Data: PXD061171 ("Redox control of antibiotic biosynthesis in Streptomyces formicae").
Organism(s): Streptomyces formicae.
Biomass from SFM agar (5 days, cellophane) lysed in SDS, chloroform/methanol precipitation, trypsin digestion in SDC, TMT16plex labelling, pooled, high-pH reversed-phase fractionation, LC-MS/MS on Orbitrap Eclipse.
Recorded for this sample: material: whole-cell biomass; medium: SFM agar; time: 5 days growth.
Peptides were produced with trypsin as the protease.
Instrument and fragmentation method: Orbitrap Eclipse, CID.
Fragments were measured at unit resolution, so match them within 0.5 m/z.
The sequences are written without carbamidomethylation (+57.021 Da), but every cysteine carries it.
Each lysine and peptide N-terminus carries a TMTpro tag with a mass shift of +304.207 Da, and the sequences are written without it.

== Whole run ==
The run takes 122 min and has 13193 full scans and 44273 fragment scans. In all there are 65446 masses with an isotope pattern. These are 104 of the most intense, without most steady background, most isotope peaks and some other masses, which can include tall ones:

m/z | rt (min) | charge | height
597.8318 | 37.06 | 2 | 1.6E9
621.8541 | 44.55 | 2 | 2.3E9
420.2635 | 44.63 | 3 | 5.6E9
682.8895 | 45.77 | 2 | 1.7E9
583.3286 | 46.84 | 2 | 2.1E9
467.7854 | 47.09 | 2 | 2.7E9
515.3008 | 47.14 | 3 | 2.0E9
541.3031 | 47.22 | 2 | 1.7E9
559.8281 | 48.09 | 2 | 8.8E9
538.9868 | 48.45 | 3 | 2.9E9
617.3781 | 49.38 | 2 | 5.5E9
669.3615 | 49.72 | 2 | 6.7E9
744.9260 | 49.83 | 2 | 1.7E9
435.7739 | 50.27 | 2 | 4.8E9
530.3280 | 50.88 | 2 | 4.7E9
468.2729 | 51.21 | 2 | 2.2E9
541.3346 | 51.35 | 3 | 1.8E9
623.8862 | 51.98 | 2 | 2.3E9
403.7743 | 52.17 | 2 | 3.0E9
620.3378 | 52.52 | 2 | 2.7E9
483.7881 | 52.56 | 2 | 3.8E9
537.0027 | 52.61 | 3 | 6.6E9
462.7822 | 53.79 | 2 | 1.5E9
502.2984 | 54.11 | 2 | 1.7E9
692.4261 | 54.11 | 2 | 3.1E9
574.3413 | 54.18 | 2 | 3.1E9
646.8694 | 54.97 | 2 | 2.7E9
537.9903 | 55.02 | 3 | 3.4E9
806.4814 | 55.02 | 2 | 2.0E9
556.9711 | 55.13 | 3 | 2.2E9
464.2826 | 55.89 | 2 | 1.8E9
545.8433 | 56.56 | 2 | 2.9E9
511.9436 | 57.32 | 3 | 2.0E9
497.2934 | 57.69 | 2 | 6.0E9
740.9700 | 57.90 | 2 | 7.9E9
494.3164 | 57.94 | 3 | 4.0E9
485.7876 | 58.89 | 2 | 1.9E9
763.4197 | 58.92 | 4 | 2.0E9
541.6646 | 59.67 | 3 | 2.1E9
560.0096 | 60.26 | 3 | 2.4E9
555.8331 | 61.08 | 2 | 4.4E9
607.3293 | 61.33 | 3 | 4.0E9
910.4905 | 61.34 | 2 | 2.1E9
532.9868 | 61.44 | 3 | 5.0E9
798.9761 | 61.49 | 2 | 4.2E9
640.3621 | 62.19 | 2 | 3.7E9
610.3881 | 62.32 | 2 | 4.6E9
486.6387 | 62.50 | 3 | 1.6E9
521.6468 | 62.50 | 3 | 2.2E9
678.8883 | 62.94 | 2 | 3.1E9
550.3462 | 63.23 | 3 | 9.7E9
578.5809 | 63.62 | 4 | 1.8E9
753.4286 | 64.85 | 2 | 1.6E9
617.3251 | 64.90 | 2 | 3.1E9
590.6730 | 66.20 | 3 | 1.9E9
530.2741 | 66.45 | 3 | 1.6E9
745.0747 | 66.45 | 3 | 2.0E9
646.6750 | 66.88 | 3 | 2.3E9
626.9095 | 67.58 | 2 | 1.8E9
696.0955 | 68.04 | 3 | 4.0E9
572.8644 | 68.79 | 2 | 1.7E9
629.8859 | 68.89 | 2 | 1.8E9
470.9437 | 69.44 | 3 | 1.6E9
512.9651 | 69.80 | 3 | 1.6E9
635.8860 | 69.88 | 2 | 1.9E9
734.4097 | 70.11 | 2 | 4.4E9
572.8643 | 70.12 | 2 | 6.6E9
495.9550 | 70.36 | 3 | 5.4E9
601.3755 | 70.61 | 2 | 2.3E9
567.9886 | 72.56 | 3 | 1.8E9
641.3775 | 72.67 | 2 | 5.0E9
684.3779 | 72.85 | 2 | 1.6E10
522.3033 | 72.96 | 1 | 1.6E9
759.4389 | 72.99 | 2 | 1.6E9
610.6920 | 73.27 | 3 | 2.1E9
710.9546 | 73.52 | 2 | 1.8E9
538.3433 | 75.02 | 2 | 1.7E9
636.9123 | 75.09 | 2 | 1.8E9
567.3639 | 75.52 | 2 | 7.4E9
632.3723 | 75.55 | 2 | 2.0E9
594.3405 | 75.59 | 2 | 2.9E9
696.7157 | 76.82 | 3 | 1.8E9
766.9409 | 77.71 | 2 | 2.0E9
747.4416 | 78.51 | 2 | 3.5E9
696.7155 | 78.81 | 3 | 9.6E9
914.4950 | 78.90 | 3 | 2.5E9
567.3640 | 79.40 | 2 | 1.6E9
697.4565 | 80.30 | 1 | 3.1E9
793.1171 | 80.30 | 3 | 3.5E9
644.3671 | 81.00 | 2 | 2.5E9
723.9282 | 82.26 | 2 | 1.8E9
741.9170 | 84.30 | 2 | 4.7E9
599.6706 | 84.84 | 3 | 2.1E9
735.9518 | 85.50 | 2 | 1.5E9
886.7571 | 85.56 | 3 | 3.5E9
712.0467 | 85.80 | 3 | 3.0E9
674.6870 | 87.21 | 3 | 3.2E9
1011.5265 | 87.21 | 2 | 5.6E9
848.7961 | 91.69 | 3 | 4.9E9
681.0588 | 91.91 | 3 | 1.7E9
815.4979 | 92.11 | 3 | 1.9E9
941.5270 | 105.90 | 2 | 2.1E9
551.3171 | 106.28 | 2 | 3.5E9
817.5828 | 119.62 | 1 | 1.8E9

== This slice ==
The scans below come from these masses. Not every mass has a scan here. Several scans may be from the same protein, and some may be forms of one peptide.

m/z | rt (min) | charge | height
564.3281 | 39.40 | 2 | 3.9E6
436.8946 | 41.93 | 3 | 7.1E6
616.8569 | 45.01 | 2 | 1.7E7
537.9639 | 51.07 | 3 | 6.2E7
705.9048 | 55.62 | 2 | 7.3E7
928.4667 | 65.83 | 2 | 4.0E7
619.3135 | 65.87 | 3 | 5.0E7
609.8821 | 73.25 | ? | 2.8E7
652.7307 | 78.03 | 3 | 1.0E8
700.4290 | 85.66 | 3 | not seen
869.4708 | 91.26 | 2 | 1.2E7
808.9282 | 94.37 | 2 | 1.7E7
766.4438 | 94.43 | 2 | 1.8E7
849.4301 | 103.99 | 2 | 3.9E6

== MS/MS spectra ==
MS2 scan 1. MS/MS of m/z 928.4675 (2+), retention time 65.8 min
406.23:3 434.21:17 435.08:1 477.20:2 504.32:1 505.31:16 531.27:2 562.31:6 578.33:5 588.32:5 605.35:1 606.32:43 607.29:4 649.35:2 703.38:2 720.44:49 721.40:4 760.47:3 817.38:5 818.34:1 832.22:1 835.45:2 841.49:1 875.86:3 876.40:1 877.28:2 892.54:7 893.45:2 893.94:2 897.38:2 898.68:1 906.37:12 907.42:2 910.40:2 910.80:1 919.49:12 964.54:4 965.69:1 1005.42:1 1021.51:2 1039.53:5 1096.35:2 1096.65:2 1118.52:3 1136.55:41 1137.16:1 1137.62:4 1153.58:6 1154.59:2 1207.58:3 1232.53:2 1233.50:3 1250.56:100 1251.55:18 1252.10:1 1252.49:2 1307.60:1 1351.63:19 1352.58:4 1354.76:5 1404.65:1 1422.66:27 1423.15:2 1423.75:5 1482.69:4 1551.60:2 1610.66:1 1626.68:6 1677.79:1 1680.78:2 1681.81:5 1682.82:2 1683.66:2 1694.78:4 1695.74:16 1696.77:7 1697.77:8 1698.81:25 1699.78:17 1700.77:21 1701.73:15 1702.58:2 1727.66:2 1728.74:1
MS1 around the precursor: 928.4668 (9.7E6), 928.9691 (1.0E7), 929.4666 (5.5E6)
Proposed peptide: EATPGGFGDAFQQAR (0.99)
From: Cytoplasmic membrane protein FsxA (KY5_1164c, A0A291Q3J7)
Ion assignments: 649.35 [y5], 720.44 [y6], 892.54 [y8], 1039.53 [y9], 1096.65 [y10], 1153.58 [y11], 1250.56 [y12], 1351.63 [y13], 1422.66 [y14], 434.21 [b1], 505.31 [b2], 606.32 [b3], 760.47 [b5], 964.54 [b7], 1136.55 [b9], 1207.58 [b10], 1354.76 [b11], 1482.69 [b12], 1681.81 [b14], 1233.50 [y12-NH3], 588.32 [b3-H2O], 1118.52 [b9-H2O], 406.23 [a1], 578.33 [a3], 919.49 [precursor-H2O++], 435.08 [b1 isotope], 607.29 [b3 isotope], 721.40 [y6 isotope], 893.45 [y8 isotope], 965.69 [b7 isotope], 1154.59 [y11 isotope], 1251.55 [y12 isotope], 1352.58 [y13 isotope], 1682.82 [b14 isotope]

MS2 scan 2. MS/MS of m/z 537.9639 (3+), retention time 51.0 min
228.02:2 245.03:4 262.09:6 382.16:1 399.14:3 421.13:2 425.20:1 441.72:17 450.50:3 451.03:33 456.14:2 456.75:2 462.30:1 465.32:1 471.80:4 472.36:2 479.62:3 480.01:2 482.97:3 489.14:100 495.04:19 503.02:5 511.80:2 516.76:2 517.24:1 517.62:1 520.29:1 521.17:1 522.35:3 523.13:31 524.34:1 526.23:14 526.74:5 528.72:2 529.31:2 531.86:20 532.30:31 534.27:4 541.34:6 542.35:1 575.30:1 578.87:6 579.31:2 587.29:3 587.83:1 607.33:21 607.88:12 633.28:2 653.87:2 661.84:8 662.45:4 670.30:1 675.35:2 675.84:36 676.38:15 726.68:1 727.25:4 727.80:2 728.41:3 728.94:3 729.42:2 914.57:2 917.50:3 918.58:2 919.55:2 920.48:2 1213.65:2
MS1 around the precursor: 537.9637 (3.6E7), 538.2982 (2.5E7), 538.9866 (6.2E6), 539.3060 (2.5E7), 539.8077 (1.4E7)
Proposed peptide: RAPAIETLGHNE (0.99)
From: cAMP-binding proteins-catabolite gene activator and regulatory subunit of cAMP-dependent protein kinase (KY5_7547, A0A291QM98)
Ion assignments: 262.09 [y2], 399.14 [y3], 456.75 [y8++], 471.80 [b6++], 522.35 [b7++], 578.87 [b8++], 1213.65 [b9], 607.33 [b9++], 675.84 [b10++], 451.03 [b10+++], 489.14 [b11+++], 245.03 [y2-NH3]

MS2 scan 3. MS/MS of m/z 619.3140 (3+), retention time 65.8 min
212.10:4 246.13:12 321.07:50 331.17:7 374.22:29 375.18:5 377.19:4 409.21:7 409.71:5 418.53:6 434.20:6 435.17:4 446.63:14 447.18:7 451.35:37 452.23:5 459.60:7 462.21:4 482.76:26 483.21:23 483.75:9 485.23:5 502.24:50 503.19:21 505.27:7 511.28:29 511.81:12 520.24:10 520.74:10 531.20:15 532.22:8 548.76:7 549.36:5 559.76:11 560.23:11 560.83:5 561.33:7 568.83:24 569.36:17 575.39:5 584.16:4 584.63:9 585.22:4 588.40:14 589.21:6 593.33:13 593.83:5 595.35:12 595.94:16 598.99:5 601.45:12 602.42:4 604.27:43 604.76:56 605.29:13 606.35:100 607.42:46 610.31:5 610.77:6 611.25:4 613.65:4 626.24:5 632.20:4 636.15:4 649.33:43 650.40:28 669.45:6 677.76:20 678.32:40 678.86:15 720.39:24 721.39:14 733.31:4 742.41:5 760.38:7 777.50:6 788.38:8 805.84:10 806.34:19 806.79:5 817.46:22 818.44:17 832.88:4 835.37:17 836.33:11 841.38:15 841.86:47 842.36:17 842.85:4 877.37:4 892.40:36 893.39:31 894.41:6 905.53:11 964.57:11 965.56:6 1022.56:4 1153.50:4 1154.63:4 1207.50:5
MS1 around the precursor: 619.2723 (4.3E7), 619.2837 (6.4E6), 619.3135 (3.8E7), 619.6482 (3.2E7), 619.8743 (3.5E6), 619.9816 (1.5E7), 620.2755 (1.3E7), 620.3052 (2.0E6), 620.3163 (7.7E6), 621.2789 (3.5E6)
The same neutral mass as scan 1, at another charge and at about the same time. The peaks in common include scan 1's b3, b5, b7, b10, y5, y6, y8 and y11.
Proposed peptide: EATPGGFGDAFQQAR (0.99)
From: Cytoplasmic membrane protein FsxA (KY5_1164c, A0A291Q3J7)
Ion assignments: 246.13 [y2], 374.22 [y3], 502.24 [y4], 649.33 [y5], 720.39 [y6], 835.37 [y7], 892.40 [y8], 446.63 [y8++], 520.74 [y9++], 548.76 [y10++], 1153.50 [y11], 434.20 [b1], 505.27 [b2], 606.35 [b3], 760.38 [b5], 817.46 [b6], 964.57 [b7], 482.76 [b7++], 1207.50 [b10], 604.76 [b10++], 678.32 [b11++], 805.84 [b13++], 841.86 [b14++], 485.23 [y4-NH3], 588.40 [b3-H2O], 559.76 [b9-H2O++], 595.35 [b10-H2O++], 511.28 [b8++ or y9-H2O++], 375.18 [y3 isotope], 503.19 [y4 isotope], 589.21 [b3-H2O isotope], 607.42 [b3 isotope], 721.39 [y6 isotope], 836.33 [y7 isotope], 965.56 [b7 isotope]

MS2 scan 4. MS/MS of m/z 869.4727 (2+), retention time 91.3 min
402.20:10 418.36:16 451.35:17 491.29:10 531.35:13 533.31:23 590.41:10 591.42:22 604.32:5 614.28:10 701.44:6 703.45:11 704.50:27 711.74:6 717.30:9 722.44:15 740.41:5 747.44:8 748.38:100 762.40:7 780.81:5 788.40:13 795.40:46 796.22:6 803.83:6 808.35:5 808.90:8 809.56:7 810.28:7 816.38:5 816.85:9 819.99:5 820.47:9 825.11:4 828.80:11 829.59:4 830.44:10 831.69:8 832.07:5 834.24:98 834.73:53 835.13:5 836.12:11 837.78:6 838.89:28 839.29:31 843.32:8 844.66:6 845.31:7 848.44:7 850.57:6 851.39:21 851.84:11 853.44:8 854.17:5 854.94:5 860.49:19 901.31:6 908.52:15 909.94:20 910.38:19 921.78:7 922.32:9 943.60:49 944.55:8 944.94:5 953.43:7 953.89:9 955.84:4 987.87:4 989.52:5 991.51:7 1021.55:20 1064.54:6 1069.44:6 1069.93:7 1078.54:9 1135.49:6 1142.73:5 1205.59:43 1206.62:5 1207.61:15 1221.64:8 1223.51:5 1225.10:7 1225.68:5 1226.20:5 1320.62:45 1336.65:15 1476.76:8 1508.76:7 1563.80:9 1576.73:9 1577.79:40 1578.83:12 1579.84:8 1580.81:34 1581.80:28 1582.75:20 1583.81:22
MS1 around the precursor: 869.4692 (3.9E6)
Proposed peptide: IDFDLLGEEGVAR (0.99)
From: D-2-hydroxyglutarate dehydrogenase (KY5_3590c, A0A291QAM8)
Ion assignments: 402.20 [y4], 531.35 [y5], 717.30 [y7], 830.44 [y8], 943.60 [y9], 1205.59 [y11], 1320.62 [y12], 418.36 [b1], 533.31 [b2], 795.40 [b4], 908.52 [b5], 1021.55 [b6], 1078.54 [b7], 1207.61 [b8], 1336.65 [b9], 1563.80 [b12], 860.49 [precursor-H2O++], 796.22 [b4 isotope], 944.55 [y9 isotope], 1206.62 [y11 isotope]

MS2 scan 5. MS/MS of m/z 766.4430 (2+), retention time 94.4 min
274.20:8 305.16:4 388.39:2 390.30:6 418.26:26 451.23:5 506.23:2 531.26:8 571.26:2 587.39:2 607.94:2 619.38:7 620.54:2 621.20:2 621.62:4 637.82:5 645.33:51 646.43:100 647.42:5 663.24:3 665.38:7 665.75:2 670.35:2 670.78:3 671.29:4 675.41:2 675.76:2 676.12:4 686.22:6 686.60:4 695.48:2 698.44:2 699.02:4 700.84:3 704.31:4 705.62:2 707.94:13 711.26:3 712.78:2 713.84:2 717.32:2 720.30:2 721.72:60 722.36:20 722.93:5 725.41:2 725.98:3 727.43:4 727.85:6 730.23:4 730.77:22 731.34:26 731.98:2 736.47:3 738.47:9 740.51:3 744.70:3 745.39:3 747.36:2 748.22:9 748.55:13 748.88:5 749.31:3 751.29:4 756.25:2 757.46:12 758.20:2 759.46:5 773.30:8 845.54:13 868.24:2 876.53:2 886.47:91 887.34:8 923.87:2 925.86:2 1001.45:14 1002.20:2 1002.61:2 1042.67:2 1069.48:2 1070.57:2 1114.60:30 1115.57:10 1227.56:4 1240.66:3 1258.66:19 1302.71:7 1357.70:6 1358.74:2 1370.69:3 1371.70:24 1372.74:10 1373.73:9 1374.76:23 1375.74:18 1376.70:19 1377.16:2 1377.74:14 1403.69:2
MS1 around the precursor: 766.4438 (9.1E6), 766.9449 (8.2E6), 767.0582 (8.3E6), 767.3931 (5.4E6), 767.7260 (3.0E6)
Proposed peptide: IIDLPWSEVR (0.99)
From: Glycerophosphoryl diester phosphodiesterase (KY5_1161, A0A291Q386)
Ion assignments: 274.20 [y2], 773.30 [y6], 886.47 [y7], 1001.45 [y8], 1114.60 [y9], 418.26 [b1], 531.26 [b2], 646.43 [b3], 759.46 [b4], 1042.67 [b6], 1258.66 [b8], 1357.70 [b9], 1240.66 [b8-H2O], 390.30 [a1], 757.46 [precursor-H2O++], 647.42 [b3 isotope], 887.34 [y7 isotope], 1115.57 [y9 isotope], 1358.74 [b9 isotope]

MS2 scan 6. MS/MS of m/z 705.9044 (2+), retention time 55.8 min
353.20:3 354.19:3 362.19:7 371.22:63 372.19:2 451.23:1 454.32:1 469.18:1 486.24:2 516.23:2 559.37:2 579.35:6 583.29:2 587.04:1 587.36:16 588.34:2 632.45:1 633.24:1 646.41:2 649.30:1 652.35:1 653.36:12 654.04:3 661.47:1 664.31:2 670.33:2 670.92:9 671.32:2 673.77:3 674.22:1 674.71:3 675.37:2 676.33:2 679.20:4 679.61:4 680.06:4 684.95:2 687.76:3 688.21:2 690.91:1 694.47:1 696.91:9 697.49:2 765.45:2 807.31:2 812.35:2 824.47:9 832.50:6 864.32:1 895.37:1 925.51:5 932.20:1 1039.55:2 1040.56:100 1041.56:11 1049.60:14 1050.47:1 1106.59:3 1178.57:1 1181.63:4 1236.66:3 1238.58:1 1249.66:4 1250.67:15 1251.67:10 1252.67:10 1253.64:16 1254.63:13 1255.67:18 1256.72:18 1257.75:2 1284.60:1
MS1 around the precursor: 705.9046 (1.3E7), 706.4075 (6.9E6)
Proposed peptide: GPGAPQIDPVR (0.99)
From: Putative secreted protein (KY5_0677, A0A291Q2H6)
Ion assignments: 371.22 [y3], 824.47 [y7], 1049.60 [y10], 362.19 [b1], 587.36 [b4], 925.51 [b7], 1040.56 [b8], 1236.66 [b10], 353.20 [y3-H2O], 354.19 [y3-NH3], 696.91 [precursor-H2O++], 372.19 [y3 isotope], 588.34 [b4 isotope], 1041.56 [b8 isotope], 1050.47 [y10 isotope]

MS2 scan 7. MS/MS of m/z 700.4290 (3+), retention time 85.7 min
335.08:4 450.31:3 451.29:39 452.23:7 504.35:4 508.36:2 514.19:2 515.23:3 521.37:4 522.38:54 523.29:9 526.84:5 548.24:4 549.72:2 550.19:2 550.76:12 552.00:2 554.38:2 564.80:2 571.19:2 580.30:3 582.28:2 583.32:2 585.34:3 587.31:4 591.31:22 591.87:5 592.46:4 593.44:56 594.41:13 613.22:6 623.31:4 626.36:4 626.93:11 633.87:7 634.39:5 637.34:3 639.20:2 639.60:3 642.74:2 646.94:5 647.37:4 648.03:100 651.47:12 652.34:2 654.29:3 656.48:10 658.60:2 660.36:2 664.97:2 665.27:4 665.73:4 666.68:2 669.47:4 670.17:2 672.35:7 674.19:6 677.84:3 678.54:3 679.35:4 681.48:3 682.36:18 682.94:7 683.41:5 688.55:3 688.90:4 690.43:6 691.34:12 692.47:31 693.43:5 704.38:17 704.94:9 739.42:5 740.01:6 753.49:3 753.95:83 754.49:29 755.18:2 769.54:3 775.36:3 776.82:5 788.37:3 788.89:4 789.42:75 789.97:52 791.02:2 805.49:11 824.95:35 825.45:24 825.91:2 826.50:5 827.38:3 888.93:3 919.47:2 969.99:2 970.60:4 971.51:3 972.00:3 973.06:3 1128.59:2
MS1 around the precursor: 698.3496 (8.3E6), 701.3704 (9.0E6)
Proposed peptide: TLHLGPEELLVAAK (0.99)
From: Cation diffusion facilitator family transporter (J4032_32115, A0ABY3WS68)
Ion assignments: 451.29 [y1], 522.38 [y2], 593.44 [y3], 692.47 [y4], 805.49 [y5], 656.48 [b3], 769.54 [b4], 591.31 [b8++], 648.03 [b9++], 704.38 [b10++], 753.95 [b11++], 789.42 [b12++], 824.95 [b13++], 452.23 [y1 isotope], 523.29 [y2 isotope], 594.41 [y3 isotope], 693.43 [y4 isotope]

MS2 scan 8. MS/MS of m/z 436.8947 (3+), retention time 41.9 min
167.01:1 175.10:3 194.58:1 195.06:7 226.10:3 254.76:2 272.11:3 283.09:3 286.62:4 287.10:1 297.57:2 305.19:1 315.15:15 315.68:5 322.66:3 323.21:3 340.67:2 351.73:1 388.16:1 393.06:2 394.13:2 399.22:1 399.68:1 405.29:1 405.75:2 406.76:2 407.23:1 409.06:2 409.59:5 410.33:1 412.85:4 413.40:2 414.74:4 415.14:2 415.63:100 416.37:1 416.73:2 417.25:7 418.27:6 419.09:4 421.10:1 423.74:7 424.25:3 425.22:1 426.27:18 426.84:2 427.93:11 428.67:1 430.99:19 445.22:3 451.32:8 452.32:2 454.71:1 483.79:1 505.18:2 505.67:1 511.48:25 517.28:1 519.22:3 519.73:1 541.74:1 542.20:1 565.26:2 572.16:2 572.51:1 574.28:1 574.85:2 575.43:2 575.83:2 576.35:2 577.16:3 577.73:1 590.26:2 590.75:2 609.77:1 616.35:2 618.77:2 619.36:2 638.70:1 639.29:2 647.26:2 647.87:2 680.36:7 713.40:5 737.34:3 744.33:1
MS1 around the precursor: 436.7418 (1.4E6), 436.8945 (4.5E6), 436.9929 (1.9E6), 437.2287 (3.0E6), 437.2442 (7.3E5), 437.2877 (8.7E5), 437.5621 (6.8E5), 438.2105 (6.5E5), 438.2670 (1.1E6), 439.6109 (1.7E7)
Proposed peptide: IM(+15.99)DGHYPR (0.90)
From: Zn-dependent protease with chaperone function (KY5_2704, A0A291Q7X8)
Ion assignments: 175.10 [y1], 272.11 [y2], 286.62 [y4++], 315.15 [y5++], 680.36 [b3], 737.34 [b4], 519.22 [b6++], 430.99 [precursor-H2O+++]

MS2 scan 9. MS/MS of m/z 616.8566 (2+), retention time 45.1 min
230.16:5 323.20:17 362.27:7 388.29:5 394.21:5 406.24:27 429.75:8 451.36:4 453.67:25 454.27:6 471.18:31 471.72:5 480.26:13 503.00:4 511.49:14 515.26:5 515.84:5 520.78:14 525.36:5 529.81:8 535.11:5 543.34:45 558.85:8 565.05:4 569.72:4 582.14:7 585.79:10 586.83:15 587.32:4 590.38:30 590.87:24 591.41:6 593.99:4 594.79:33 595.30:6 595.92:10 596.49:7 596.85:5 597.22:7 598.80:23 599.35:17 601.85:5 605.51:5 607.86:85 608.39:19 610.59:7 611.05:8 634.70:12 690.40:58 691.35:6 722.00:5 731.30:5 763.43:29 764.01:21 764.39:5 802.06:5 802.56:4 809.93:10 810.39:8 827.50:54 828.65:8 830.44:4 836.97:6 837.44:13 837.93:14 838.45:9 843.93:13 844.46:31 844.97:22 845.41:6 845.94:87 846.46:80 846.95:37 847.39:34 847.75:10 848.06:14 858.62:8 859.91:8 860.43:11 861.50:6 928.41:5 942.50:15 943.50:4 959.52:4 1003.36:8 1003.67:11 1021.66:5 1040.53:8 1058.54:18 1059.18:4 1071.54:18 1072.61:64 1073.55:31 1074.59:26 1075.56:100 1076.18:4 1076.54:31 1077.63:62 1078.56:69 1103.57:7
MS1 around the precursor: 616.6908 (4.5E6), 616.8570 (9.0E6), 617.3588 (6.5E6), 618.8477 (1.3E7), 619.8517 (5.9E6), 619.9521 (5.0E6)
Proposed peptide: THPFATVR (0.99)
From: Zn-dependent protease with chaperone function (KY5_2704, A0A291Q7X8)
Ion assignments: 690.40 [y6], 827.50 [y7], 406.24 [b1], 543.34 [b2], 858.62 [b5], 429.75 [b5++], 959.52 [b6], 1058.54 [b7], 810.39 [y7-NH3], 525.36 [b2-H2O], 1040.53 [b7-H2O], 515.26 [a2], 607.86 [precursor-H2O++], 691.35 [y6 isotope], 828.65 [y7 isotope]

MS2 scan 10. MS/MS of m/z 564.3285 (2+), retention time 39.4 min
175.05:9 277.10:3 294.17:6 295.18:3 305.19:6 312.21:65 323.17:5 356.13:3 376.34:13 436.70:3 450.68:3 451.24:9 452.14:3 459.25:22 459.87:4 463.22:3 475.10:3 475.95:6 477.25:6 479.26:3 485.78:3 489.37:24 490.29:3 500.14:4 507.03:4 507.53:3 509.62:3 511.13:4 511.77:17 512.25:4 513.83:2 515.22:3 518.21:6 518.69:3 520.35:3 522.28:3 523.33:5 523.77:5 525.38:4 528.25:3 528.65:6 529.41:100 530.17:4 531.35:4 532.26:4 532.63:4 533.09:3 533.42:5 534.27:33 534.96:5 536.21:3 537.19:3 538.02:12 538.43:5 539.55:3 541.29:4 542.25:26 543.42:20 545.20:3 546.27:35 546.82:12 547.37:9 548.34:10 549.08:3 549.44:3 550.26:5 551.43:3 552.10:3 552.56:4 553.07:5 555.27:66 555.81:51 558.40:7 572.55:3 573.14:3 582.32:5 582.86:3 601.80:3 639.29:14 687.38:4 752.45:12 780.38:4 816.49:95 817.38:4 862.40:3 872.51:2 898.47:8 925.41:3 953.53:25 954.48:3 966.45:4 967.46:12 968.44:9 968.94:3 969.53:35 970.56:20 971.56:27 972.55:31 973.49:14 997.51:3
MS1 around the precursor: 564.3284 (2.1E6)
Proposed peptide: ALPTEHR (0.98)
From: cAMP-binding proteins-catabolite gene activator and regulatory subunit of cAMP-dependent protein kinase (KY5_7547, A0A291QM98)
Ion assignments: 175.05 [y1], 312.21 [y2], 542.25 [y4], 639.29 [y5], 752.45 [y6], 376.34 [b1], 489.37 [b2], 687.38 [b4], 816.49 [b5], 953.53 [b6], 294.17 [y2-H2O], 558.40 [a3], 555.27 [precursor-H2O++], 490.29 [b2 isotope], 817.38 [b5 isotope], 954.48 [b6 isotope]

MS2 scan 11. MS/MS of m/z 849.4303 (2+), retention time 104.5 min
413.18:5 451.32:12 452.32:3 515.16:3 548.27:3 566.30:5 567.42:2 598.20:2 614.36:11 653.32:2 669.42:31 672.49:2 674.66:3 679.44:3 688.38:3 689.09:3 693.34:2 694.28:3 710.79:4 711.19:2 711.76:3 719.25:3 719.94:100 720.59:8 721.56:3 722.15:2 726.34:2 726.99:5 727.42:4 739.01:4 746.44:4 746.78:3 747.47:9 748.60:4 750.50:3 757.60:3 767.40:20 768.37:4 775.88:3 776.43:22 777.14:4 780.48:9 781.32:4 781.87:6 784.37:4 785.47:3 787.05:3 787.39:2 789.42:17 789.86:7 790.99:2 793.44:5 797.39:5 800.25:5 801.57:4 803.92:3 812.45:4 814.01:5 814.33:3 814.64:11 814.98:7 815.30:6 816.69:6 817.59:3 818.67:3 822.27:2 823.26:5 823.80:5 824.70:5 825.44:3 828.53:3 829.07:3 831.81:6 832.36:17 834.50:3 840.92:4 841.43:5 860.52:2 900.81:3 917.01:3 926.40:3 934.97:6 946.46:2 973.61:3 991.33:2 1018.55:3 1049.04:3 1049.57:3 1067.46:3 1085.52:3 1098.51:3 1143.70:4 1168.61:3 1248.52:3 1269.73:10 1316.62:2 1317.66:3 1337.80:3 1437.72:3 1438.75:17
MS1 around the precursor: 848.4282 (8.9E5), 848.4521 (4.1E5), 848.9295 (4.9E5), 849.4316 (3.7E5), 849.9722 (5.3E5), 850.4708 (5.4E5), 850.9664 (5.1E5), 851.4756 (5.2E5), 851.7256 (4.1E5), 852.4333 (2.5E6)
Proposed peptide: unidentified

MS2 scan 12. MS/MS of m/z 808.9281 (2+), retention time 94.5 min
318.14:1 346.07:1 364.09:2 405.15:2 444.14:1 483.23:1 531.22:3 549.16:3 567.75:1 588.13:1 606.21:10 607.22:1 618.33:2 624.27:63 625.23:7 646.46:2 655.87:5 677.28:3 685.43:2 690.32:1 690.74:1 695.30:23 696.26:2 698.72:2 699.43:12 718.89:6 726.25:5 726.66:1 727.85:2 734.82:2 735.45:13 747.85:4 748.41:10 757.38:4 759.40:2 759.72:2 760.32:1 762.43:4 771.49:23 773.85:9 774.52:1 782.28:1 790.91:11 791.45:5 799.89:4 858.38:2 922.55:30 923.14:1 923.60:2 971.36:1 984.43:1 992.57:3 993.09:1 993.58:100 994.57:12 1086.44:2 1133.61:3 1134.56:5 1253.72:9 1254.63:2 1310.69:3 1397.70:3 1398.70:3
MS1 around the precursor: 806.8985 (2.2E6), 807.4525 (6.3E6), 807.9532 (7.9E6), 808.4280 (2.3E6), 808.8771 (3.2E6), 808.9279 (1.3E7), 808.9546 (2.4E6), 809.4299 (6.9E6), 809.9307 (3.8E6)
Proposed peptide: LLDLYAPYGSGSG (0.99)
From: cAMP-binding proteins-catabolite gene activator and regulatory subunit of cAMP-dependent protein kinase (KY5_7547, A0A291QM98)
Ion assignments: 364.09 [y5], 624.27 [y7], 695.30 [y8], 858.38 [y9], 759.40 [b4], 922.55 [b5], 993.58 [b6], 1253.72 [b8], 1310.69 [b9], 1397.70 [b10], 606.21 [y7-H2O], 677.28 [y8-H2O], 799.89 [precursor-H2O++], 607.22 [y7-H2O isotope], 625.23 [y7 isotope], 696.26 [y8 isotope], 994.57 [b6 isotope], 1254.63 [b8 isotope], 1398.70 [b10 isotope]

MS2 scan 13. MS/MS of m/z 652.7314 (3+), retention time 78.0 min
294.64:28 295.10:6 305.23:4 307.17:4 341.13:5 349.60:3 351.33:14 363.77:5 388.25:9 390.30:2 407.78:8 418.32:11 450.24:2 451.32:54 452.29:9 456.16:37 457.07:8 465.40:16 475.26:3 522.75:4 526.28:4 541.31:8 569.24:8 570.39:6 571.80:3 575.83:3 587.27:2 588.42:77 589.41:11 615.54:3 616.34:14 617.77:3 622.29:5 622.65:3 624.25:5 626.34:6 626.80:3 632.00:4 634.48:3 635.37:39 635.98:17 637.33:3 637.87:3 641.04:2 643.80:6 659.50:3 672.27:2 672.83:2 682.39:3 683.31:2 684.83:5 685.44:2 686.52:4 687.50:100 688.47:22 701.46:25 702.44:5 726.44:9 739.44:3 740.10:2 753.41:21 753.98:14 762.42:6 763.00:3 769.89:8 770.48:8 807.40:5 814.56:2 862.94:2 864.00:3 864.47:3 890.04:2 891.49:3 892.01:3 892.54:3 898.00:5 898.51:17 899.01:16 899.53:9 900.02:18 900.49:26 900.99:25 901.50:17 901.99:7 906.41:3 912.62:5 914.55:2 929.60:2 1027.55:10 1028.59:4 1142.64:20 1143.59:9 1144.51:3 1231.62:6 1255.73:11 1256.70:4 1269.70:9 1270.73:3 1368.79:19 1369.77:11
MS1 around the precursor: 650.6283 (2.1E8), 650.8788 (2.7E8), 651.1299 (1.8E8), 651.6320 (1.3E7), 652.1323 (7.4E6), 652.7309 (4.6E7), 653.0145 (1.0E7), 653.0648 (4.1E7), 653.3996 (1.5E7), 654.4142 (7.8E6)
Proposed peptide: IGLVPQDDILHK (0.99)
From: ABC transporter ATP-binding protein (KY5_1710c, A0A291Q5C0)
Ion assignments: 451.32 [y1], 701.46 [y3], 351.33 [y3++], 814.56 [y4], 929.60 [y5], 465.40 [y5++], 1269.70 [y8], 635.37 [y8++], 769.89 [y11++], 418.32 [b1], 475.26 [b2], 687.50 [b4], 912.62 [b6], 1142.64 [b8], 571.80 [b8++], 1255.73 [b9], 753.41 [b11++], 390.30 [a1], 294.64 [y2++ or b3++], 588.42 [y2 or b3], 1027.55 [b7 or y6-NH3], 1368.79 [y9 or b10], 452.29 [y1 isotope], 688.47 [b4 isotope], 702.44 [y3 isotope], 1143.59 [b8 isotope], 1256.70 [b9 isotope], 1270.73 [y8 isotope]

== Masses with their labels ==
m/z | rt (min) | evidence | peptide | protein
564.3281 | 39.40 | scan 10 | ALPTEHR | cAMP-binding proteins-catabolite gene activator and regulatory subunit of cAMP-dependent protein kinase (A0A291QM98)
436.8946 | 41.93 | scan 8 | IM(+15.99)DGHYPR | Zn-dependent protease with chaperone function (A0A291Q7X8)
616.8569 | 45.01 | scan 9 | THPFATVR | Zn-dependent protease with chaperone function (A0A291Q7X8)
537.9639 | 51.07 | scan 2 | RAPAIETLGHNE | cAMP-binding proteins-catabolite gene activator and regulatory subunit of cAMP-dependent protein kinase (A0A291QM98)
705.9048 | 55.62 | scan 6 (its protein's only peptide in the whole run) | GPGAPQIDPVR | Putative secreted protein (A0A291Q2H6) (rests on one peptide)
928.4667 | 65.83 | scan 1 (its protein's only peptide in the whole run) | EATPGGFGDAFQQAR | Cytoplasmic membrane protein FsxA (A0A291Q3J7) (rests on one peptide)
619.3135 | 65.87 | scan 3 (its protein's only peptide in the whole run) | EATPGGFGDAFQQAR | Cytoplasmic membrane protein FsxA (A0A291Q3J7) (rests on one peptide)
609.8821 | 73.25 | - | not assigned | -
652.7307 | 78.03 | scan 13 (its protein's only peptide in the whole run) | IGLVPQDDILHK | ABC transporter ATP-binding protein (A0A291Q5C0) (rests on one peptide)
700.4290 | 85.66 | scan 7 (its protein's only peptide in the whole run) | TLHLGPEELLVAAK | Cation diffusion facilitator family transporter (A0ABY3WS68) (rests on one peptide)
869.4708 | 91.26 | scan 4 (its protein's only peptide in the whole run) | IDFDLLGEEGVAR | D-2-hydroxyglutarate dehydrogenase (A0A291QAM8) (rests on one peptide)
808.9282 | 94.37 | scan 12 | LLDLYAPYGSGSG | cAMP-binding proteins-catabolite gene activator and regulatory subunit of cAMP-dependent protein kinase (A0A291QM98)
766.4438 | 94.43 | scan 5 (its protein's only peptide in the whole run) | IIDLPWSEVR | Glycerophosphoryl diester phosphodiesterase (A0A291Q386) (rests on one peptide)
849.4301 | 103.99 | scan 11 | not assigned | -

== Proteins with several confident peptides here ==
- Scans 2, 10 and 12: 3 peptides of cAMP-binding proteins-catabolite gene activator and regulatory subunit of cAMP-dependent protein kinase (KY5_7547, A0A291QM98). These scans cover residues 10-16, 62-73 and 139-151 of its 154 residues.
- Scans 8 and 9: 2 peptides of Zn-dependent protease with chaperone function (KY5_2704, A0A291Q7X8). These scans cover residues 262-269 and 285-292 of its 370 residues.